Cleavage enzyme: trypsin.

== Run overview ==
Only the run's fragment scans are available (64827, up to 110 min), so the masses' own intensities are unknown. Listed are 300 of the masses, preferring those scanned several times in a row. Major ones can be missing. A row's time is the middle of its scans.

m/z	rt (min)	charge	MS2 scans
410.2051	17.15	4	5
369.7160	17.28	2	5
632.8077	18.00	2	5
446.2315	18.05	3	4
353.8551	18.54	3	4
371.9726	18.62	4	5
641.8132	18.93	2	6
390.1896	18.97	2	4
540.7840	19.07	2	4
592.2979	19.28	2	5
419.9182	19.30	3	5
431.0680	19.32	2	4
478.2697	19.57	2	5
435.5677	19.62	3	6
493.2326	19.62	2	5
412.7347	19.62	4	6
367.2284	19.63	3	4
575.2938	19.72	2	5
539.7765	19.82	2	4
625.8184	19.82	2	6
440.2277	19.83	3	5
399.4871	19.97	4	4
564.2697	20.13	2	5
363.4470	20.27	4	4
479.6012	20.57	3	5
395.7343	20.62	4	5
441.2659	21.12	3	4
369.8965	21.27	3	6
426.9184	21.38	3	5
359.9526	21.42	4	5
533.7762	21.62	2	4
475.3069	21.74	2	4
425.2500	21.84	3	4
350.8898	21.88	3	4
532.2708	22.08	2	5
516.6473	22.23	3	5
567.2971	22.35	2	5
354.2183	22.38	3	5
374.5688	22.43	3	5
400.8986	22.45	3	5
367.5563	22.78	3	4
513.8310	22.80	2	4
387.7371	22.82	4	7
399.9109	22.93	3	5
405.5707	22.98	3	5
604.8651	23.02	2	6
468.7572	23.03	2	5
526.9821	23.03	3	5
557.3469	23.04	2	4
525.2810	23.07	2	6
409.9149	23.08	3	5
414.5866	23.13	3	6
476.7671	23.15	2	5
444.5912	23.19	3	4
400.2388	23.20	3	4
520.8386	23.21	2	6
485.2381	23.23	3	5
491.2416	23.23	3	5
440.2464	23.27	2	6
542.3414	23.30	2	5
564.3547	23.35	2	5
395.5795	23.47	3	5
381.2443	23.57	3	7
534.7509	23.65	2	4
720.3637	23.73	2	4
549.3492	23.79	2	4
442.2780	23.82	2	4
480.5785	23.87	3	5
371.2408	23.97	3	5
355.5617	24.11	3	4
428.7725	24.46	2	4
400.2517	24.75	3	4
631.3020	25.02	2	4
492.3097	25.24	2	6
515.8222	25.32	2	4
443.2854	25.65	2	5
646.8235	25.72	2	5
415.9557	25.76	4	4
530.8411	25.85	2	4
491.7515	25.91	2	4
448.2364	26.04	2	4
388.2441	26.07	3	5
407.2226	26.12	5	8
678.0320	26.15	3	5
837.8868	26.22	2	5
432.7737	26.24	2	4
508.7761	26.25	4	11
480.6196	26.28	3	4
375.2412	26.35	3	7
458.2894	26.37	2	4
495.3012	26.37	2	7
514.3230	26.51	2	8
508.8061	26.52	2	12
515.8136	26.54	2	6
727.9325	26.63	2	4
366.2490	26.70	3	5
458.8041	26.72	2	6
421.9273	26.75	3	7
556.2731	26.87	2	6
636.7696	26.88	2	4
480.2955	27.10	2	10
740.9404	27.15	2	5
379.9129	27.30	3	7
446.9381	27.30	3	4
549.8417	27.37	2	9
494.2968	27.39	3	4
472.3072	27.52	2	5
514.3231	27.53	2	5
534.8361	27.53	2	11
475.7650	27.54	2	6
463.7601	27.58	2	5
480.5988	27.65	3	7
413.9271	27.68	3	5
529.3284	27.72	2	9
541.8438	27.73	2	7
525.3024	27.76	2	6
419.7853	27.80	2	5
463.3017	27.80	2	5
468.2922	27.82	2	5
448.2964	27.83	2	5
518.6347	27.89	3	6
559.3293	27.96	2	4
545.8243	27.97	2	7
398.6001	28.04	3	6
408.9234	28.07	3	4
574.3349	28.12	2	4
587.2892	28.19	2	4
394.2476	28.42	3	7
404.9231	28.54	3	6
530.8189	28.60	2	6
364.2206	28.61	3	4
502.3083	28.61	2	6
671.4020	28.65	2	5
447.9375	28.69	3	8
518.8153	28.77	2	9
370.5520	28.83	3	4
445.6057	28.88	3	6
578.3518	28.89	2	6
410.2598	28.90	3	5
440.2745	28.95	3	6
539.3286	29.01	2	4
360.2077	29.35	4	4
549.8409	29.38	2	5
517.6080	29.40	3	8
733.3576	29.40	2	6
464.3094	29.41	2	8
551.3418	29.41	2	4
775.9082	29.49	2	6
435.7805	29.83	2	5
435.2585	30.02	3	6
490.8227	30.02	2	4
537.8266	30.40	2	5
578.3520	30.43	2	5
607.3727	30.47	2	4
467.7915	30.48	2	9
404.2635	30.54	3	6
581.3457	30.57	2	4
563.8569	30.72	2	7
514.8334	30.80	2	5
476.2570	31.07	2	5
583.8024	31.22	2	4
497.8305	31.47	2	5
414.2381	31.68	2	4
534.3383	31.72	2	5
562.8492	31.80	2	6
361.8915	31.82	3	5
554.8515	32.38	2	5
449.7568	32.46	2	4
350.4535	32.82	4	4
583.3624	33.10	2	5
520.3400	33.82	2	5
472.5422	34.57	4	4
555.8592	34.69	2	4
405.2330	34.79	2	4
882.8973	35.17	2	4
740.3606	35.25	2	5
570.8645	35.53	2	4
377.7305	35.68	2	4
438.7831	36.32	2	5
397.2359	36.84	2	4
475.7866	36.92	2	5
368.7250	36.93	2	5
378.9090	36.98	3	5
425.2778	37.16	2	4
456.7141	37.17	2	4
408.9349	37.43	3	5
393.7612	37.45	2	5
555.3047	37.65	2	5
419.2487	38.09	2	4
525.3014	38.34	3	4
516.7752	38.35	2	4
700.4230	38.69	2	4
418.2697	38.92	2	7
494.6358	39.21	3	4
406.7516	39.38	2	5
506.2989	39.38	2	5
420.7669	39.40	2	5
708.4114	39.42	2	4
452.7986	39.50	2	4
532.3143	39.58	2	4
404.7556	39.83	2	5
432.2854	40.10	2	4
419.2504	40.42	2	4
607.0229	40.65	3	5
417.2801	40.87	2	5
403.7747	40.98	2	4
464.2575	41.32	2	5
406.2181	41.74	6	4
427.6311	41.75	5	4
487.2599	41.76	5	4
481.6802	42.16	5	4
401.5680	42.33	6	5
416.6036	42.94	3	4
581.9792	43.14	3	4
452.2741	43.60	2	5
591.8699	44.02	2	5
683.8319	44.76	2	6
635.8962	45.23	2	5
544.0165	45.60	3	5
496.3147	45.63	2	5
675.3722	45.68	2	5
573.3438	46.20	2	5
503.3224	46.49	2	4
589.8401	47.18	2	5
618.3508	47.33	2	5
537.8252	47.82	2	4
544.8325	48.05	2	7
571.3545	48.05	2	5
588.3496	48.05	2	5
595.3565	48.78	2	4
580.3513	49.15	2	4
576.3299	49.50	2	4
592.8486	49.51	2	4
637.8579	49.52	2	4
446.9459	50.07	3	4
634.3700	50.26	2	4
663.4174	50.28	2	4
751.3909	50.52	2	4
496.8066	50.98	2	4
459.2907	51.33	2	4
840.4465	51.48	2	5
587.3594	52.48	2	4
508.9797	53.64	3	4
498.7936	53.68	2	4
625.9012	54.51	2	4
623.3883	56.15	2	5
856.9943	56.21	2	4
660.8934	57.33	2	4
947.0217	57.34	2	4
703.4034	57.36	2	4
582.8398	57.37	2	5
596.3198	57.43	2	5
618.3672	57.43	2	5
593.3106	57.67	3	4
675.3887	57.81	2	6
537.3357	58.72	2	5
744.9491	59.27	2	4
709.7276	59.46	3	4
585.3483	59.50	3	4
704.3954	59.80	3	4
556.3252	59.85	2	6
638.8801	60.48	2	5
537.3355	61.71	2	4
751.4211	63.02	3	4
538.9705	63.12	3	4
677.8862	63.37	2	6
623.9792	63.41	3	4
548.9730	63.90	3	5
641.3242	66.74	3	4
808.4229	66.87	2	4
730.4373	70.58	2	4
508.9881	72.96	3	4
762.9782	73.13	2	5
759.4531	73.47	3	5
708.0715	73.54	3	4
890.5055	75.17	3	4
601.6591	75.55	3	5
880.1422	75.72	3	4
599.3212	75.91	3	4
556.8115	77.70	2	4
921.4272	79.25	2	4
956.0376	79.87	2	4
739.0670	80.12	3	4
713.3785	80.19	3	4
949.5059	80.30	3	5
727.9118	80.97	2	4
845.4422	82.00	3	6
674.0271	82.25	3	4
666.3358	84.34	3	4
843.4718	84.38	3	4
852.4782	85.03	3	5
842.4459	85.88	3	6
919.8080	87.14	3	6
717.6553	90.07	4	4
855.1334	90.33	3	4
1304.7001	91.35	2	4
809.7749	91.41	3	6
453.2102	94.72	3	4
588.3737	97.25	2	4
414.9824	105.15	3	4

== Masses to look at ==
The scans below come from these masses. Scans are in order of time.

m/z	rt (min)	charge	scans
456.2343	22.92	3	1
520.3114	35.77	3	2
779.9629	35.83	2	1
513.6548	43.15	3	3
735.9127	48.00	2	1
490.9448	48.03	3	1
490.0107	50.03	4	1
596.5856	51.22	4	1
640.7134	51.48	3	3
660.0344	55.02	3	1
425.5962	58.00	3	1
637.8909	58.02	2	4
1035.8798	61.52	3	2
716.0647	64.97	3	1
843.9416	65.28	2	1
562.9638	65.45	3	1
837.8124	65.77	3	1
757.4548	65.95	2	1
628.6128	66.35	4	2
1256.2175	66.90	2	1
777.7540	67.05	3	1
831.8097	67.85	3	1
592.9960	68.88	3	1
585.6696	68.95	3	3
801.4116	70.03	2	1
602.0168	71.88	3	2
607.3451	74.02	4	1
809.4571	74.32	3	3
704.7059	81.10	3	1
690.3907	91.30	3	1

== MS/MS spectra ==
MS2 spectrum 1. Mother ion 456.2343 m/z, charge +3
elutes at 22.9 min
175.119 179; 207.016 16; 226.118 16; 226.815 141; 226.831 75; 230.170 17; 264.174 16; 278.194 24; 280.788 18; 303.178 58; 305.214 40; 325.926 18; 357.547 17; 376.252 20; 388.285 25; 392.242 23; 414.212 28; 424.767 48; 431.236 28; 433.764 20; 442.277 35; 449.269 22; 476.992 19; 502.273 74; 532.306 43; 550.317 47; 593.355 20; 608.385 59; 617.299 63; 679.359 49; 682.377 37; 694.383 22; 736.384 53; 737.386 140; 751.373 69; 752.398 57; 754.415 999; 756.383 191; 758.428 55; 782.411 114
Labelled peaks: 175.119 = y1, 303.178 = y3, 431.236 = y4, 502.273 = y5, 617.299 = y6, 392.242 = b1, 449.269 = b2, 550.317 = b3, 679.359 = b4, 414.212 = y4-NH3, 532.306 = b3-H2O, 305.214 = cleaved tag
Top candidate: [TMTpro]-SGTEADAQAGR (99%)

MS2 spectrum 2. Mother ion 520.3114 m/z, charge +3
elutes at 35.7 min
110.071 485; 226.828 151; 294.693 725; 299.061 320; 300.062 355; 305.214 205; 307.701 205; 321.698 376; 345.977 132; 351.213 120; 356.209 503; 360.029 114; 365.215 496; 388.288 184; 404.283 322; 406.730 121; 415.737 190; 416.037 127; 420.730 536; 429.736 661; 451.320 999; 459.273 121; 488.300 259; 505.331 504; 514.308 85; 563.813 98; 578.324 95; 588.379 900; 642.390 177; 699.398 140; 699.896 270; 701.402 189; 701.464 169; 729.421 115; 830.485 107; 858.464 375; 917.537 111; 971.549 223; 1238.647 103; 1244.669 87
Labelled peaks: 451.320 = y1, 588.379 = y2, 294.693 = y2^2, 701.464 = y3, 917.537 = y5, 459.273 = y5^2, 578.324 = y7^2, 404.283 = b1, 505.331 = b2, 642.390 = b3, 321.698 = b3^2, 729.421 = b4, 365.215 = b4^2, 858.464 = b5, 429.736 = b5^2, 971.549 = b6, 356.209 = b4-H2O^2, 420.730 = b5-H2O^2, 514.308 = prec-H2O^3, 110.071 = imm H, 305.214 = cleaved tag
Top candidate: [TMTpro]-VTHSEIHK[TMTpro] (50%); alternatively [TMTpro]-VTHSELHK[TMTpro] (50%)

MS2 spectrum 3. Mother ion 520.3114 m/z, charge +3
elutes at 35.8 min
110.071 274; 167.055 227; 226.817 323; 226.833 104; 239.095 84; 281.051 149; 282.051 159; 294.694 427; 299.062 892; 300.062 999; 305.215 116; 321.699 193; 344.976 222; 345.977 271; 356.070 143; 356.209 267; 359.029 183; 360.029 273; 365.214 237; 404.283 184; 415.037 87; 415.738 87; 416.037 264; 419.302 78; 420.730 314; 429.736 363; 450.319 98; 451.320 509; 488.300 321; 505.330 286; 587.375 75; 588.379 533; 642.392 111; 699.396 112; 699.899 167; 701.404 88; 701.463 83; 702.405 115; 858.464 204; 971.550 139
Labelled peaks: 451.320 = y1, 588.379 = y2, 294.694 = y2^2, 701.463 = y3, 404.283 = b1, 505.330 = b2, 642.392 = b3, 321.699 = b3^2, 365.214 = b4^2, 858.464 = b5, 429.736 = b5^2, 971.550 = b6, 356.209 = b4-H2O^2, 420.730 = b5-H2O^2, 110.071 = imm H, 305.215 = cleaved tag
Top candidate: [TMTpro]-VTHSEIHK[TMTpro] (50%); alternatively [TMTpro]-VTHSELHK[TMTpro] (50%)

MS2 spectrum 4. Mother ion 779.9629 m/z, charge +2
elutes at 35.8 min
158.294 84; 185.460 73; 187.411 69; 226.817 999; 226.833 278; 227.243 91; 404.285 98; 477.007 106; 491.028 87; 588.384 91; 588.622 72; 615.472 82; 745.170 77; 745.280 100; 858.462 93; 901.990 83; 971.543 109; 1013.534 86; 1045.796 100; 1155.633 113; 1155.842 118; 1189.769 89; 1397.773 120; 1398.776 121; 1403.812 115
Labelled peaks: 588.384 = y2, 1155.633 = y7, 404.285 = b1, 858.462 = b5, 971.543 = b6
Top candidate: [TMTpro]-VTHSEIHK[TMTpro] (45%); alternatively [TMTpro]-VTHSELHK[TMTpro] (45%)

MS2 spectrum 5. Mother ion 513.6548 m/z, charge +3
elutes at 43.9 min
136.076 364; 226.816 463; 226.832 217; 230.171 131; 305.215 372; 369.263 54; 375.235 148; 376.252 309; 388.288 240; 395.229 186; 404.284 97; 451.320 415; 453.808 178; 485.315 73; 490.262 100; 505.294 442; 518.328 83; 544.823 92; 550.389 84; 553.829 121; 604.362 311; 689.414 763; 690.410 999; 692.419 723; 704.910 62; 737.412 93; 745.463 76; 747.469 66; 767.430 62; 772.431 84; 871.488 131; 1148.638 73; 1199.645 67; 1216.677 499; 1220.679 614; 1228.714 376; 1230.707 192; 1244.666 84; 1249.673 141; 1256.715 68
Labelled peaks: 451.320 = y1, 550.389 = y2, 453.808 = y5^2, 404.284 = b1, 518.328 = b2, 395.229 = b4^2, 544.823 = b7^2, 772.431 = b4-NH3, 871.488 = b5-NH3, 305.215 = cleaved tag
Top candidate: [TMTpro]-VNDRVTVK[TMTpro] (90%)

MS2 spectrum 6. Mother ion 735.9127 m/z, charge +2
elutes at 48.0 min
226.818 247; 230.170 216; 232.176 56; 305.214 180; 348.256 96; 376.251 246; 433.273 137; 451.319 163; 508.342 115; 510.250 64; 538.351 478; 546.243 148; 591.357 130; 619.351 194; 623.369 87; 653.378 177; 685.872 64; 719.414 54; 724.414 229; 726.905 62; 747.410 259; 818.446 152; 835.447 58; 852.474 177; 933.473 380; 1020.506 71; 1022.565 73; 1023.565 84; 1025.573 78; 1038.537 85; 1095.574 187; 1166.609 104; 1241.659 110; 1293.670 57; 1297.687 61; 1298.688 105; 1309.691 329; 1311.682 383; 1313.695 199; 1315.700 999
Labelled peaks: 451.319 = y1, 538.351 = y2, 653.378 = y3, 724.414 = y4, 852.474 = y5, 1095.574 = y7, 376.251 = b1, 433.273 = b2, 619.351 = b3, 747.410 = b4, 818.446 = b5, 933.473 = b6, 1020.506 = b7, 835.447 = y5-NH3, 348.256 = a1, 591.357 = a3, 719.414 = a4, 726.905 = prec-H2O^2, 305.214 = cleaved tag
Top candidate: [TMTpro]-AGWQADSK[TMTpro] (99%)

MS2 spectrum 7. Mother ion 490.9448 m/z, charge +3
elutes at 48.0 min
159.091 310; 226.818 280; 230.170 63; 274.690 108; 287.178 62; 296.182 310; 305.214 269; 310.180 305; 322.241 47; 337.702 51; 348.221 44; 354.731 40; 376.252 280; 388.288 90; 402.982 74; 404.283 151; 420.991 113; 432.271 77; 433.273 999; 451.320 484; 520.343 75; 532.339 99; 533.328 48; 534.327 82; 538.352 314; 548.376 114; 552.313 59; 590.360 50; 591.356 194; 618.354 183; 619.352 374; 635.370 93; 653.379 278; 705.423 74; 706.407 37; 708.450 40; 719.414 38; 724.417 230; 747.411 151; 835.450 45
Same neutral mass as scan 6, in a different charge state and at about the same time. Recurring here: that scan's b1, b2, b3, b4, y1, y2, y3 and y4.
Labelled peaks: 451.320 = y1, 538.352 = y2, 653.379 = y3, 724.417 = y4, 376.252 = b1, 433.273 = b2, 619.352 = b3, 747.411 = b4, 520.343 = y2-H2O, 635.370 = y3-H2O, 706.407 = y4-H2O, 835.450 = y5-NH3, 591.356 = a3, 719.414 = a4, 159.091 = imm W, 305.214 = cleaved tag
Top candidate: [TMTpro]-AGWQADSK[TMTpro] (99%)

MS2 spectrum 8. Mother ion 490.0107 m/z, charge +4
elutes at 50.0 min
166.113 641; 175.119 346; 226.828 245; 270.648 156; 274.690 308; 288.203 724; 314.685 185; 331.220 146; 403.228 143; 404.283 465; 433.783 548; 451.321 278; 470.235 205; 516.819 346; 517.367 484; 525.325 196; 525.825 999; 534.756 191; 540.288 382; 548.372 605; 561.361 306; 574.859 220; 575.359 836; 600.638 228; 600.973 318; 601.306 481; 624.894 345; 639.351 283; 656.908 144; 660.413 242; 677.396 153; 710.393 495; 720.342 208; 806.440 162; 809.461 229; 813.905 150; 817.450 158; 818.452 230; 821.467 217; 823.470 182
Labelled peaks: 175.119 = y1, 331.220 = y2, 166.113 = y2^2, 470.235 = y8^2, 534.756 = y9^2, 813.905 = b11^2, 720.342 = y6-NH3
Top candidate: [TMTpro]-REWLETTGAYDRR (90%)

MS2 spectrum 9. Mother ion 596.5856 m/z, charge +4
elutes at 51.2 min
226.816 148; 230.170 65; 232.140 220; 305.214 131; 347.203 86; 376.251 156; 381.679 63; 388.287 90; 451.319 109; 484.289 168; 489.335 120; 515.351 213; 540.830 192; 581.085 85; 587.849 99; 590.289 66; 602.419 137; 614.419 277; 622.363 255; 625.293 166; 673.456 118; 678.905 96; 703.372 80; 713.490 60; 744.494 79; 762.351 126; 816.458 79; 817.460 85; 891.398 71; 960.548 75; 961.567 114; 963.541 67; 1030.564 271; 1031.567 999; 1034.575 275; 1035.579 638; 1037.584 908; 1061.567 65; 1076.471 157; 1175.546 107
Labelled peaks: none
Top candidate: no confident match
Seems to contain ions of: [TMTpro]-ALIAASEGR, charge 2, m/z 596.35; its peaks: 232.140 = y2, 489.335 = b2, 590.289 = y6, 602.419 = b3, 673.456 = b4, 703.372 = y7, 744.494 = b5, 816.458 = y8

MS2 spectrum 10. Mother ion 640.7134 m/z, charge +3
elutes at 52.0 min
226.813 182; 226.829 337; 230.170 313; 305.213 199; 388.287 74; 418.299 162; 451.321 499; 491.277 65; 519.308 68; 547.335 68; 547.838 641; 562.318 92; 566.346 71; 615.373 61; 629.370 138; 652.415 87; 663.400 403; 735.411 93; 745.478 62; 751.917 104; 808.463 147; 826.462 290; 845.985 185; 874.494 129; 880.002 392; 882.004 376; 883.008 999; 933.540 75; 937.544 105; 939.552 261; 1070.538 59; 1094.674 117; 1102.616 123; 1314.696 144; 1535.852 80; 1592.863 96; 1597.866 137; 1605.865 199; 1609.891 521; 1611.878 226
Labelled peaks: 451.321 = y1, 566.346 = y2, 663.400 = y3, 826.462 = y4, 1070.538 = y6, 751.917 = y7^2, 418.299 = b1, 1094.674 = b4, 547.838 = b4^2, 629.370 = b5^2, 735.411 = b7^2, 305.213 = cleaved tag
Top candidate: [TMTpro]-LK[TMTpro]EDYPDK[TMTpro] (99%)

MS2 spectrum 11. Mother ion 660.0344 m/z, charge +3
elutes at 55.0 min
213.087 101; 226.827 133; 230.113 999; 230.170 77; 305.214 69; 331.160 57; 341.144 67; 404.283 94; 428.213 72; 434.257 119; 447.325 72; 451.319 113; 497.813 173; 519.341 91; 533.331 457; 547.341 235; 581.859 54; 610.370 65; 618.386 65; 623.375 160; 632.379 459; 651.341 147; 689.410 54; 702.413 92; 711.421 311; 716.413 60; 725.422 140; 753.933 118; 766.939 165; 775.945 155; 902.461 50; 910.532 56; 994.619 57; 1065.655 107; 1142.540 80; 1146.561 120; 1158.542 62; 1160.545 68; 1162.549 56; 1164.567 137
Labelled peaks: 230.113 = y2, 331.160 = y3, 428.213 = y4, 994.619 = b3, 497.813 = b3^2, 1065.655 = b4, 533.331 = b4^2, 581.859 = b5^2, 632.379 = b6^2, 725.422 = b7^2, 775.945 = b8^2, 213.087 = y2-NH3, 623.375 = b6-H2O^2, 716.413 = b7-H2O^2, 766.939 = b8-H2O^2, 305.214 = cleaved tag
Top candidate: [TMTpro]-K[TMTpro]QEAPTWTPTPN (99%)

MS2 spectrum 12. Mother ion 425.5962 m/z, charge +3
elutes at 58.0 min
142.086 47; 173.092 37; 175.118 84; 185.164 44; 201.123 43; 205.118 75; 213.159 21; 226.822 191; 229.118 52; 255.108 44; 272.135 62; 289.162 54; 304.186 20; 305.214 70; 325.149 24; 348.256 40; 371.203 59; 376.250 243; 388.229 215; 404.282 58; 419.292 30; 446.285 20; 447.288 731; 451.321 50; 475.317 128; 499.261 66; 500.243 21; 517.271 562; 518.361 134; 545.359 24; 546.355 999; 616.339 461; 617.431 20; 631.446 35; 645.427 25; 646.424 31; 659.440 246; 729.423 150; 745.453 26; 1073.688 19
Labelled peaks: 175.118 = y1, 289.162 = y2, 388.229 = y3, 517.271 = y4, 616.339 = y5, 729.423 = y6, 376.250 = b1, 447.288 = b2, 546.355 = b3, 659.440 = b4, 272.135 = y2-NH3, 371.203 = y3-NH3, 499.261 = y4-H2O, 500.243 = y4-NH3, 348.256 = a1, 419.292 = a2, 518.361 = a3, 631.446 = a4, 185.164 = VL-CO internal, 201.123 = VE-CO internal, 213.159 = VL internal, 229.118 = VE internal, 305.214 = cleaved tag
Top candidate: [TMTpro]-AAVLVEVNR (99%)

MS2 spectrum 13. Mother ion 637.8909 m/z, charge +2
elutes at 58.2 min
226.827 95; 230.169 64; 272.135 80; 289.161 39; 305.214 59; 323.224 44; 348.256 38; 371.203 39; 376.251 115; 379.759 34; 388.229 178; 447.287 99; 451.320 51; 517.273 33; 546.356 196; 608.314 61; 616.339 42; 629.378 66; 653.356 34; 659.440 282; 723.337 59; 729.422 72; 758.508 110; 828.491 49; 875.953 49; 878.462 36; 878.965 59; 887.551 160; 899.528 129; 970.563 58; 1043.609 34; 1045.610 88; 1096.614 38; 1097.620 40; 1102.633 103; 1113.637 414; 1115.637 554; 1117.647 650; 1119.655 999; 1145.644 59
Same neutral mass as scan 12, at another charge and at about the same time. Shared peaks include that scan's b2, b3, b4, y2, y3, y4, y5 and y6.
Labelled peaks: 289.161 = y2, 388.229 = y3, 517.273 = y4, 616.339 = y5, 729.422 = y6, 828.491 = y7, 899.528 = y8, 376.251 = b1, 447.287 = b2, 546.356 = b3, 659.440 = b4, 758.508 = b5, 887.551 = b6, 272.135 = y2-NH3, 371.203 = y3-NH3, 348.256 = a1, 629.378 = prec-NH3^2, 305.214 = cleaved tag
Top candidate: [TMTpro]-AAVLVEVNR (99%)

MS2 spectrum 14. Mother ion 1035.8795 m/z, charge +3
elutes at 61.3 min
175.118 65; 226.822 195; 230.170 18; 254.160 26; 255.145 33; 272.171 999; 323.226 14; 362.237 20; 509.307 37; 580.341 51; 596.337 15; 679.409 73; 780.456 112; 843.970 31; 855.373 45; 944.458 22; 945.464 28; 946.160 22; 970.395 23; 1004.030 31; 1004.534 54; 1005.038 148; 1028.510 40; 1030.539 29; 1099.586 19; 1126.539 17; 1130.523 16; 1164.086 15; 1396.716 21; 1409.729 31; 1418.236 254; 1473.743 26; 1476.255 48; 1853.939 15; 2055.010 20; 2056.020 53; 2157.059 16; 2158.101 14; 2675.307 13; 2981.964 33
Labelled peaks: 175.118 = y1, 272.171 = y2, 1126.539 = y9, 945.464 = y13^2, 362.237 = b1, 509.307 = b2, 580.341 = b3, 679.409 = b4, 780.456 = b5, 254.160 = y2-H2O, 255.145 = y2-NH3
Top candidate: [TMTpro]-GFAVTPPELTK[TMTpro]DDERYPGHDPR (90%)

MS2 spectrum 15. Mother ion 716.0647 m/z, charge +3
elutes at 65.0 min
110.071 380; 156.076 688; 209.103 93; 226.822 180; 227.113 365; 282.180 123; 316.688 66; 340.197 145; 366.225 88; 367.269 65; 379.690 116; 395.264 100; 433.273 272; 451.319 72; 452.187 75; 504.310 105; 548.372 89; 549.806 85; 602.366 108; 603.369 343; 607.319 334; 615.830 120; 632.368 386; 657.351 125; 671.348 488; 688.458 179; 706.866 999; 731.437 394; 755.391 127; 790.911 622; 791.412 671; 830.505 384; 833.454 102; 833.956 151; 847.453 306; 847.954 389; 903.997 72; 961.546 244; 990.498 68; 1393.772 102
Labelled peaks: 156.076 = y1, 227.113 = y2, 340.197 = y3, 433.273 = b1, 504.310 = b2, 632.368 = b3, 731.437 = b4, 830.505 = b5, 961.546 = b6, 549.806 = b7^2, 607.319 = b8^2, 671.348 = b9^2, 706.866 = b10^2, 755.391 = b11^2, 790.911 = b12^2, 847.453 = b13^2, 903.997 = b14^2, 209.103 = y2-H2O, 282.180 = PAL internal, 395.264 = PALI internal, 452.187 = HDQA internal, 110.071 = imm H, 791.412 = b12^2 13C, 847.954 = b13^2 13C
Top candidate: [TMTpro]-QAQVVMHDQAPALIIAH (99%)

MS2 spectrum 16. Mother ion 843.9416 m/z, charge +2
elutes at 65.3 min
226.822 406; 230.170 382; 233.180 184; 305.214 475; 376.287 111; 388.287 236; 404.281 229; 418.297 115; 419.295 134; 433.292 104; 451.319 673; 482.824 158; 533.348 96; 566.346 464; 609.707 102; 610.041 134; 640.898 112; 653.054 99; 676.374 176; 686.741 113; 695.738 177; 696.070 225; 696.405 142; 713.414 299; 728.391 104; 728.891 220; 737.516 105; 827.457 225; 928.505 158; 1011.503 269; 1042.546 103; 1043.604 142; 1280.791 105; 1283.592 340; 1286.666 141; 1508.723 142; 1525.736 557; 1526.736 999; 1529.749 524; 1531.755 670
Labelled peaks: 676.374 = y5, 1283.592 = y10, 404.281 = b1, 1011.503 = b6, 376.287 = a1, 305.214 = cleaved tag
Top candidate: [TMTpro]-VSNYNEWITTR (60%)

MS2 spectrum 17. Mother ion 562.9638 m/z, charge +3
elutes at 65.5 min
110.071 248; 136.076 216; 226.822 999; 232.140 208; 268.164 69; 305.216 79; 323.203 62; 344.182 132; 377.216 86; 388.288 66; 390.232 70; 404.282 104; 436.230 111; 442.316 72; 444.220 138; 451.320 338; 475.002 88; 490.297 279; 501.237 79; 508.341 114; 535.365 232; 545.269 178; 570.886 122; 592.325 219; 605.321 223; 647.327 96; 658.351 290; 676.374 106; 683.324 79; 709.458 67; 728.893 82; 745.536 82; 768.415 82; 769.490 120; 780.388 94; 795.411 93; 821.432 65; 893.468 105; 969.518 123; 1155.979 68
Labelled peaks: 377.216 = y3, 490.297 = y4, 676.374 = y5, 404.282 = b1, 768.415 = b4, 136.076 = imm Y, 305.216 = cleaved tag
Top candidate: [TMTpro]-VSNYNEWITTR (90%)

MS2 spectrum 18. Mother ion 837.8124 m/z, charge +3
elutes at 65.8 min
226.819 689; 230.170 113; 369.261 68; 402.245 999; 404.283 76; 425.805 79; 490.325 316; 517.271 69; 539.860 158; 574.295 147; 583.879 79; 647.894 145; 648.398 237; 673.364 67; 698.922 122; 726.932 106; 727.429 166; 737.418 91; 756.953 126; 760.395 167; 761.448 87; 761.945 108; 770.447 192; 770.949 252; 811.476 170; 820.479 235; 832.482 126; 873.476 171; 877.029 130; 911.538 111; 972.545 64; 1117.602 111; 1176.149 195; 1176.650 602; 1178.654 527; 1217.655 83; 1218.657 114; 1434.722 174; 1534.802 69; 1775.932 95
Labelled peaks: 402.245 = y4, 517.271 = y5, 574.295 = y6, 673.364 = y7, 760.395 = y8, 873.476 = y9, 972.545 = y10, 1217.655 = y13, 369.261 = b1^2, 425.805 = b2^2, 490.325 = b3^2, 539.860 = b4^2, 647.894 = b6^2, 726.932 = b8^2, 770.447 = b9^2, 761.448 = b9-H2O^2, 811.476 = b10-NH3^2, 911.538 = b12-NH3^2, 727.429 = b8^2 13C, 761.945 = b9-H2O^2 13C, 770.949 = b9^2 13C, 1218.657 = y13 13C
Top candidate: [TMTpro]-K[TMTpro]IEVSETGSVLSVGDGVAR (99%)

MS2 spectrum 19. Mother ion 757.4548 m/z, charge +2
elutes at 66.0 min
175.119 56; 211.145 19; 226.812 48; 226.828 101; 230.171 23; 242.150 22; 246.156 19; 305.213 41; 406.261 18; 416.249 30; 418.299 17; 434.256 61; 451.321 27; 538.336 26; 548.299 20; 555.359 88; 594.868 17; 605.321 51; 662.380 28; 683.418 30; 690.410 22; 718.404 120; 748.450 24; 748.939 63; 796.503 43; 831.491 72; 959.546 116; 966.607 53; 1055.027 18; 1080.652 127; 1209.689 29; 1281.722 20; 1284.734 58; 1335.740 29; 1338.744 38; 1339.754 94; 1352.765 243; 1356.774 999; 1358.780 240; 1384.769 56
Labelled peaks: 175.119 = y1, 246.156 = y2, 555.359 = y5, 683.418 = y6, 796.503 = y7, 966.607 = y9, 1080.652 = y10, 434.256 = b1, 548.299 = b2, 605.321 = b3, 718.404 = b4, 831.491 = b5, 959.546 = b6, 538.336 = y5-NH3, 406.261 = a1, 690.410 = a4, 748.450 = prec-H2O^2, 748.939 = prec-NH3^2, 305.213 = cleaved tag
Top candidate: [TMTpro]-ENGILQPIVAR (99%)

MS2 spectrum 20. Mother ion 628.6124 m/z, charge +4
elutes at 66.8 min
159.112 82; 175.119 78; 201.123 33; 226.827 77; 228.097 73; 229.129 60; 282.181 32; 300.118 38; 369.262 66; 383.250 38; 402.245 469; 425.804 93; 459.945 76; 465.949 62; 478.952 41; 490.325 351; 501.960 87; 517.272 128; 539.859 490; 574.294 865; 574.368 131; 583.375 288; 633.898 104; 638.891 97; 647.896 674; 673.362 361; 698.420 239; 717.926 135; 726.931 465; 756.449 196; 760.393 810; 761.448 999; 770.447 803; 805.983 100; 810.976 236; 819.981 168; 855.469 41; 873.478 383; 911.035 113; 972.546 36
Same neutral mass as scan 18, at another charge. Recurring here: that scan's b9^2, y4, y5, y6, y7, y8, y9 and y10.
Labelled peaks: 175.119 = y1, 402.245 = y4, 517.272 = y5, 574.294 = y6, 673.362 = y7, 760.393 = y8, 873.478 = y9, 972.546 = y10, 369.262 = b1^2, 425.804 = b2^2, 490.325 = b3^2, 539.859 = b4^2, 583.375 = b5^2, 647.896 = b6^2, 698.420 = b7^2, 726.931 = b8^2, 770.447 = b9^2, 819.981 = b10^2, 229.129 = y2-NH3, 855.469 = y9-H2O, 574.368 = b5-H2O^2, 638.891 = b6-H2O^2, 717.926 = b8-H2O^2, 761.448 = b9-H2O^2, 810.976 = b10-H2O^2, 911.035 = b12-H2O^2, 201.123 = LS internal
Top candidate: [TMTpro]-K[TMTpro]IEVSETGSVLSVGDGVAR (99%)

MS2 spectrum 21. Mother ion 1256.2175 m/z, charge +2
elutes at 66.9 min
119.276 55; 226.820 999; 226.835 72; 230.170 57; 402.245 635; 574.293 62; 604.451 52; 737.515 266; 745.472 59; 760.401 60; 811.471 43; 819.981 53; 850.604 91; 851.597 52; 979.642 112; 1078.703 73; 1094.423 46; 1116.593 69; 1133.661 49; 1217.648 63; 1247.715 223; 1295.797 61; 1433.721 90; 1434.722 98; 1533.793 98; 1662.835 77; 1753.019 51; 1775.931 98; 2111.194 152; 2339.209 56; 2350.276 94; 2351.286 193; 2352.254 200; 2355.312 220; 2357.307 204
The same neutral mass as scan 20, in a different charge state and at about the same time. The peaks in common include scan 20's b10^2, y4, y6 and y8.
Labelled peaks: 402.245 = y4, 574.293 = y6, 760.401 = y8, 1116.593 = y12, 1217.648 = y13, 1433.721 = y15, 737.515 = b1, 850.604 = b2, 979.642 = b3, 1078.703 = b4, 819.981 = b10^2, 811.471 = b10-NH3^2, 1434.722 = y15 13C
Top candidate: [TMTpro]-K[TMTpro]IEVSETGSVLSVGDGVAR (99%)

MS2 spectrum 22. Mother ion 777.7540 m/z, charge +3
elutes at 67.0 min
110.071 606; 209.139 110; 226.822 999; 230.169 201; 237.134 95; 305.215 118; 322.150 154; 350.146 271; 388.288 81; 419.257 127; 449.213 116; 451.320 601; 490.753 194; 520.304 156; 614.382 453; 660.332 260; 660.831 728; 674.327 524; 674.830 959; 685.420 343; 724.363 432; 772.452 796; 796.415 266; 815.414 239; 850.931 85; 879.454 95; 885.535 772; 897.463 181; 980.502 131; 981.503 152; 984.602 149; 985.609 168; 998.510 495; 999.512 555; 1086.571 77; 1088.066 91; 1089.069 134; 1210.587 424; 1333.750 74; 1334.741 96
Labelled peaks: 451.320 = y1, 614.382 = y2, 685.420 = y3, 772.452 = y4, 885.535 = y5, 984.602 = y6, 1333.750 = y9, 419.257 = b1, 520.304 = b2, 796.415 = b4, 897.463 = b5, 998.510 = b6, 1210.587 = b8, 674.327 = b9^2, 879.454 = b5-H2O, 980.502 = b6-H2O, 815.414 = b12-NH3^2, 850.931 = b13-NH3^2, 209.139 = HV-CO internal, 237.134 = HV internal, 350.146 = PDH internal, 449.213 = PDHV internal, 110.071 = imm H, 305.215 = cleaved tag, 981.503 = b6-H2O 13C, 985.609 = y6 13C, 999.512 = b6 13C
Top candidate: [TMTpro]-NTFETTPDHVLSAYK[TMTpro] (99%)

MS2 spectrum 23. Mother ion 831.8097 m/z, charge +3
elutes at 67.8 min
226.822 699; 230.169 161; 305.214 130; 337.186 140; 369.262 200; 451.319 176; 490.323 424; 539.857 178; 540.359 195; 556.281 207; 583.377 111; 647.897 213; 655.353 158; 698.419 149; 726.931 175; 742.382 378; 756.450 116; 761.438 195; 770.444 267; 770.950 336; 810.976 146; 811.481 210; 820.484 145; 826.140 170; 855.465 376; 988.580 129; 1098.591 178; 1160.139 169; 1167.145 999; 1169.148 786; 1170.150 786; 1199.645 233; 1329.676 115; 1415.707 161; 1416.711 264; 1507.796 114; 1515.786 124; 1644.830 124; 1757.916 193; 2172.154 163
Relative to scan 18, this peptide measures about 18.01 Da lighter. Recurring here: scan 18's b1^2, b3^2, b4^2, b6^2, b8^2 and b9^2. Shifted by that mass: scan 18's y6 to 556.281, y7 to 655.353, y8 to 742.382, y9 to 855.465, y13 to 1199.645.
Labelled peaks: 556.281 = y6, 655.353 = y7, 742.382 = y8, 855.465 = y9, 1098.591 = y12, 1199.645 = y13, 1415.707 = y15, 369.262 = b1^2, 490.323 = b3^2, 539.857 = b4^2, 583.377 = b5^2, 647.897 = b6^2, 698.419 = b7^2, 726.931 = b8^2, 770.444 = b9^2, 1160.139 = b18^2, 761.438 = b9-H2O^2, 810.976 = b10-H2O^2, 826.140 = prec-NH3^3, 305.214 = cleaved tag, 540.359 = b4^2 13C, 770.950 = b9^2 13C, 811.481 = b10-H2O^2 13C, 1416.711 = y15 13C
Top candidate: [TMTpro]-K[TMTpro]IEVSETGSVLSVGD[Dehydrated]GVAR (80%)

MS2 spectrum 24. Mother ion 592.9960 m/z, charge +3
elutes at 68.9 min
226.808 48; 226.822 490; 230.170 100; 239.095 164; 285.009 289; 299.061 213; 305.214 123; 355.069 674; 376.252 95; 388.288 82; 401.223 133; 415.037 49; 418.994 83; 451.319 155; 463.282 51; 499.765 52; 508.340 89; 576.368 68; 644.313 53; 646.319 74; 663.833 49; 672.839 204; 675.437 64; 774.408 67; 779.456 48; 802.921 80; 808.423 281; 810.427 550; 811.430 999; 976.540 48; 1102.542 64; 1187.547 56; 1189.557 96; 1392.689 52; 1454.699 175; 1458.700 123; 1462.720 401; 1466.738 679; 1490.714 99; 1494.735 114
Labelled peaks: 451.319 = y1, 401.223 = y4^2, 1102.542 = y6, 376.252 = b1, 463.282 = b2, 576.368 = b3, 675.437 = b4, 976.540 = b6, 305.214 = cleaved tag
Top candidate: [TMTpro]-ASLVWDEAQK[TMTpro] with a sodium ion in place of a proton (+21.982 Da) (unlocalised) (40%)

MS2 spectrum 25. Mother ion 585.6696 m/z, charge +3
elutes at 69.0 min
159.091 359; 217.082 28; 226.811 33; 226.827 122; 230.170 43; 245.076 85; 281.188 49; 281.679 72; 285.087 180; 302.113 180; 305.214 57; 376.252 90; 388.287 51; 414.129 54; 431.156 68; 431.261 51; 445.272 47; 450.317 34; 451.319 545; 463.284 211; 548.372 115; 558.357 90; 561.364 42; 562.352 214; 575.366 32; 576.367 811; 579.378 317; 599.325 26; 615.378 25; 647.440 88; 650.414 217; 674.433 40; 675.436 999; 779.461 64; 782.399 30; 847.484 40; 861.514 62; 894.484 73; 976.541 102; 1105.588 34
Labelled peaks: 451.319 = y1, 579.378 = y2, 650.414 = y3, 779.461 = y4, 894.484 = y5, 376.252 = b1, 463.284 = b2, 576.367 = b3, 675.436 = b4, 861.514 = b5, 976.541 = b6, 1105.588 = b7, 561.364 = y2-H2O, 562.352 = y2-NH3, 281.679 = y2-NH3^2, 445.272 = b2-H2O, 558.357 = b3-H2O, 548.372 = a3, 647.440 = a4, 217.082 = DE-CO internal, 245.076 = DE internal, 302.113 = WD internal, 431.156 = WDE internal, 159.091 = imm W, 305.214 = cleaved tag
Top candidate: [TMTpro]-ASLVWDEAQK[TMTpro] (99%)

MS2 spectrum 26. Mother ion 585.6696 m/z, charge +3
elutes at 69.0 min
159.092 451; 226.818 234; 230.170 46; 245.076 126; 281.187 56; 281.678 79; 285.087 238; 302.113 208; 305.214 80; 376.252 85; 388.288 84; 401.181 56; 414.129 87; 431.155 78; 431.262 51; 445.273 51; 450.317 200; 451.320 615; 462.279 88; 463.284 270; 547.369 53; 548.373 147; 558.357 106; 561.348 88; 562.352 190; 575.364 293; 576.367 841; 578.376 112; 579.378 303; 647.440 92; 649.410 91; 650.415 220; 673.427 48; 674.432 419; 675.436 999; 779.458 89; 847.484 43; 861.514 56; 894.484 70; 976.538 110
The same precursor as scan 25 and at about the same time. The peaks in common include that scan's b4, b5, b6, y1, y2, y3, y4 and y5.
Labelled peaks: 451.320 = y1, 579.378 = y2, 650.415 = y3, 779.458 = y4, 894.484 = y5, 376.252 = b1, 463.284 = b2, 576.367 = b3, 675.436 = b4, 861.514 = b5, 976.538 = b6, 562.352 = y2-NH3, 281.678 = y2-NH3^2, 445.273 = b2-H2O, 558.357 = b3-H2O, 548.373 = a3, 647.440 = a4, 245.076 = DE internal, 302.113 = WD internal, 401.181 = VWD internal, 431.155 = WDE internal, 159.092 = imm W, 305.214 = cleaved tag
Top candidate: [TMTpro]-ASLVWDEAQK[TMTpro] (99%)

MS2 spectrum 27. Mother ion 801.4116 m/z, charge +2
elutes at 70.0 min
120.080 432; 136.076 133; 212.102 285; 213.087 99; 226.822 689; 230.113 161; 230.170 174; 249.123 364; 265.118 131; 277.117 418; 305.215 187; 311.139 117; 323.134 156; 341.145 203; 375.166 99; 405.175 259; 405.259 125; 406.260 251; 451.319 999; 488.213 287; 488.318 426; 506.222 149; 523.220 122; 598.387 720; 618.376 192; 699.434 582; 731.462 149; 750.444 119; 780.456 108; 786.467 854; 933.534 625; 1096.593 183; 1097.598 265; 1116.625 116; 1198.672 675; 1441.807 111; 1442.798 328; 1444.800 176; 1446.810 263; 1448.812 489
Labelled peaks: 451.319 = y1, 598.387 = y2, 699.434 = y3, 786.467 = y4, 933.534 = y5, 1096.593 = y6, 277.117 = b2, 405.175 = b3, 506.222 = b4, 488.213 = b4-H2O, 249.123 = a2, 212.102 = QT-H2O internal, 230.113 = QT internal, 265.118 = TY internal, 311.139 = YF internal, 120.080 = imm F, 136.076 = imm Y, 305.215 = cleaved tag
Top candidate: FEQTYFSTFK[TMTpro] (99%)

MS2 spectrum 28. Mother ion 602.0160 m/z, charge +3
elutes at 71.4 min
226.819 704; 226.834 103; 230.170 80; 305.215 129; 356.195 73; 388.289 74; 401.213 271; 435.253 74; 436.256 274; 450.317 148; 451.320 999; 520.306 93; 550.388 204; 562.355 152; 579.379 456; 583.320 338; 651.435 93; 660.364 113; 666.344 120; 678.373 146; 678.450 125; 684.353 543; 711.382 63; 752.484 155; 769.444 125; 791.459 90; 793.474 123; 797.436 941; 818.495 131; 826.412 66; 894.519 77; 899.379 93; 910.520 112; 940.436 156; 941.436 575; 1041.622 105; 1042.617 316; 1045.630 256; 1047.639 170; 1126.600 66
Labelled peaks: 451.320 = y1, 579.379 = y2, 678.450 = y3, 793.474 = y4, 894.519 = y5, 684.353 = b3, 797.436 = b4, 910.520 = b5, 1126.600 = b7, 562.355 = y2-NH3, 666.344 = b3-H2O, 769.444 = a4, 305.215 = cleaved tag
Top candidate: [TMTpro]-YDTLITDVQK[TMTpro] (99%)
Probably mixed in: [TMTpro]-MFQDDITTVK[TMTpro], charge 3, m/z 602.67; its peaks: 550.388 = y2, 583.320 = b2, 651.435 = y3, 711.382 = b3, 752.484 = y4, 826.412 = b4, 941.436 = b5

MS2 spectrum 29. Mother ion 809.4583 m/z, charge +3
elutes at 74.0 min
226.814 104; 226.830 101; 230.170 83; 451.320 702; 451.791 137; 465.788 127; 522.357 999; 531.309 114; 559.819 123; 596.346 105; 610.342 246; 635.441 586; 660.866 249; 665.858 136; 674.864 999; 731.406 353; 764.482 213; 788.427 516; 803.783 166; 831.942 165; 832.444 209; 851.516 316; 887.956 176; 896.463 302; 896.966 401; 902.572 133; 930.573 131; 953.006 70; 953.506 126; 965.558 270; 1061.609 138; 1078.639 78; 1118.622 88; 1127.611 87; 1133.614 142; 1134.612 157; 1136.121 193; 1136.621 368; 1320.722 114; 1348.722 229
Labelled peaks: 451.320 = y1, 522.357 = y2, 635.441 = y3, 764.482 = y4, 851.516 = y5, 965.558 = y6, 1078.639 = y7, 930.573 = b6, 465.788 = b6^2, 1061.609 = b7, 531.309 = b7^2, 1118.622 = b8, 559.819 = b8^2, 610.342 = b9^2, 1348.722 = b10, 674.864 = b10^2, 731.406 = b11^2, 788.427 = b12^2, 831.942 = b13^2, 896.463 = b14^2, 953.006 = b15^2, 665.858 = b10-H2O^2, 887.956 = b14-NH3^2, 902.572 = a6, 1320.722 = a10, 803.783 = prec-NH3^3, 832.444 = b13^2 13C, 896.966 = b14^2 13C, 953.506 = b15^2 13C
Top candidate: [TMTpro]-RGELGIMGTELNSELAK[TMTpro] (99%)

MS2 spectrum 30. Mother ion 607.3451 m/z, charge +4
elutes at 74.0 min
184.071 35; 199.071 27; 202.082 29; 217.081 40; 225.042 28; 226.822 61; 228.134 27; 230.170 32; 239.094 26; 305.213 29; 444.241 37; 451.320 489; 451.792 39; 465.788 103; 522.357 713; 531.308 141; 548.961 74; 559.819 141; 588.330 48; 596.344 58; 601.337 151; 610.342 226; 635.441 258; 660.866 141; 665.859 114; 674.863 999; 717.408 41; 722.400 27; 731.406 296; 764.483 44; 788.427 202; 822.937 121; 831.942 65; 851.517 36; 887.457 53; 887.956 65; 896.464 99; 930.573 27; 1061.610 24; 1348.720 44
Same neutral mass as scan 29, at another charge and at about the same time. The peaks in common include scan 29's b12^2, b13^2, b14^2, y1, y2, y3, y4 and y5.
Labelled peaks: 451.320 = y1, 522.357 = y2, 635.441 = y3, 764.483 = y4, 851.517 = y5, 930.573 = b6, 465.788 = b6^2, 1061.610 = b7, 531.308 = b7^2, 559.819 = b8^2, 610.342 = b9^2, 1348.720 = b10, 674.863 = b10^2, 731.406 = b11^2, 788.427 = b12^2, 831.942 = b13^2, 896.464 = b14^2, 601.337 = b9-H2O^2, 665.859 = b10-H2O^2, 722.400 = b11-H2O^2, 822.937 = b13-H2O^2, 887.457 = b14-H2O^2, 887.956 = b14-NH3^2, 184.071 = NS-H2O internal, 199.071 = SE-H2O internal, 202.082 = NS internal, 217.081 = SE internal, 228.134 = LN internal, 305.213 = cleaved tag
Top candidate: [TMTpro]-RGELGIMGTELNSELAK[TMTpro] (99%)

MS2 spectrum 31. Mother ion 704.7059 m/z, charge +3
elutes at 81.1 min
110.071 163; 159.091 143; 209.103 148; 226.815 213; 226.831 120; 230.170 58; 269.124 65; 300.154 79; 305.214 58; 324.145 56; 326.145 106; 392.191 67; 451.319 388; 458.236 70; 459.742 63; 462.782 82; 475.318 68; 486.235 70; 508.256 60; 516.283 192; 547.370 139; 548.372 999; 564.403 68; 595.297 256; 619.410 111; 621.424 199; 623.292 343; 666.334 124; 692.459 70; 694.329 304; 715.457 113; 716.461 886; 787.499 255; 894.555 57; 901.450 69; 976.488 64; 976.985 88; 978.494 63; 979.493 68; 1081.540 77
Labelled peaks: 459.742 = y7^2, 516.283 = y8^2, 475.318 = b2, 1081.540 = b7, 901.450 = y7-NH3, 305.214 = cleaved tag
Top candidate: [TMTpro]-LGFQDTDLPEVFRDR (60%)

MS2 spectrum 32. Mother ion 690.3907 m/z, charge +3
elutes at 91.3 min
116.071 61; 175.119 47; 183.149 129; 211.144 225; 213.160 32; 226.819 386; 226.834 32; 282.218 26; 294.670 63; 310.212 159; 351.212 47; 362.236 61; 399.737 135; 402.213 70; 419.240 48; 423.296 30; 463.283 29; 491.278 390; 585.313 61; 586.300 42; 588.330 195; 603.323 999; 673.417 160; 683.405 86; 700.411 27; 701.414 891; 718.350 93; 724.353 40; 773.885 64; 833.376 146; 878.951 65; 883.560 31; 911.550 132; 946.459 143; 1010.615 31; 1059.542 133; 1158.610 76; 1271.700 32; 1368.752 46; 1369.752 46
Labelled peaks: 175.119 = y1, 419.240 = y3, 603.323 = y5, 718.350 = y6, 833.376 = y7, 946.459 = y8, 1059.542 = y9, 1158.610 = y10, 1271.700 = y11, 1368.752 = y12, 362.236 = b1, 491.278 = b2, 588.330 = b3, 701.414 = b4, 911.550 = b6, 1010.615 = b7, 402.213 = y3-NH3, 585.313 = y5-H2O, 586.300 = y5-NH3, 683.405 = b4-H2O, 463.283 = a2, 673.417 = a4, 883.560 = a6, 183.149 = PI-CO internal, 211.144 = PI internal, 213.160 = LV internal, 310.212 = PLV internal, 423.296 = IPLV internal, 1369.752 = y12 13C
Top candidate: [TMTpro]-GEPIPLVLLDDPSPFR (99%)

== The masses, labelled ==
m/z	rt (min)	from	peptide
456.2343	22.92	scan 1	[TMTpro]-SGTEADAQAGR
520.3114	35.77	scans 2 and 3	[TMTpro]-VTHSEIHK[TMTpro] (I or L uncertain)
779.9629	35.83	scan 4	[TMTpro]-VTHSEIHK[TMTpro] (I or L uncertain)
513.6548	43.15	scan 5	[TMTpro]-VNDRVTVK[TMTpro]
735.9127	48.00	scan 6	[TMTpro]-AGWQADSK[TMTpro]
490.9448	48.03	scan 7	[TMTpro]-AGWQADSK[TMTpro]
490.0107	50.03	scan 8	[TMTpro]-REWLETTGAYDRR
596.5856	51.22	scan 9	unassigned
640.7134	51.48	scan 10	[TMTpro]-LK[TMTpro]EDYPDK[TMTpro]
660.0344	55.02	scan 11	[TMTpro]-K[TMTpro]QEAPTWTPTPN
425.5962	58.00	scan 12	[TMTpro]-AAVLVEVNR
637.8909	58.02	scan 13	[TMTpro]-AAVLVEVNR
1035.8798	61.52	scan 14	[TMTpro]-GFAVTPPELTK[TMTpro]DDERYPGHDPR
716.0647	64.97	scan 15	[TMTpro]-QAQVVMHDQAPALIIAH
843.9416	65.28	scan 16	[TMTpro]-VSNYNEWITTR (uncertain)
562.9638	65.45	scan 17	[TMTpro]-VSNYNEWITTR
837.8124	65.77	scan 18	[TMTpro]-K[TMTpro]IEVSETGSVLSVGDGVAR
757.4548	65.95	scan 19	[TMTpro]-ENGILQPIVAR
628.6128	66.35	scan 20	[TMTpro]-K[TMTpro]IEVSETGSVLSVGDGVAR
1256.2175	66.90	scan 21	[TMTpro]-K[TMTpro]IEVSETGSVLSVGDGVAR
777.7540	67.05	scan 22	[TMTpro]-NTFETTPDHVLSAYK[TMTpro]
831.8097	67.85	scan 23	[TMTpro]-K[TMTpro]IEVSETGSVLSVGD[Dehydrated]GVAR (uncertain)
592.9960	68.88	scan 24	[TMTpro]-ASLVWDEAQK[TMTpro], carrying a sodium ion in place of a proton (+21.982 Da) at an undetermined site (only a guess)
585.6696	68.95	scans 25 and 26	[TMTpro]-ASLVWDEAQK[TMTpro]
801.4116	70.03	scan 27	FEQTYFSTFK[TMTpro]
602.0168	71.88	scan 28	[TMTpro]-YDTLITDVQK[TMTpro]
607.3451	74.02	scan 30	[TMTpro]-RGELGIMGTELNSELAK[TMTpro]
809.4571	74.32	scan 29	[TMTpro]-RGELGIMGTELNSELAK[TMTpro]
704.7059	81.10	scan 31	[TMTpro]-LGFQDTDLPEVFRDR (uncertain)
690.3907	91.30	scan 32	[TMTpro]-GEPIPLVLLDDPSPFR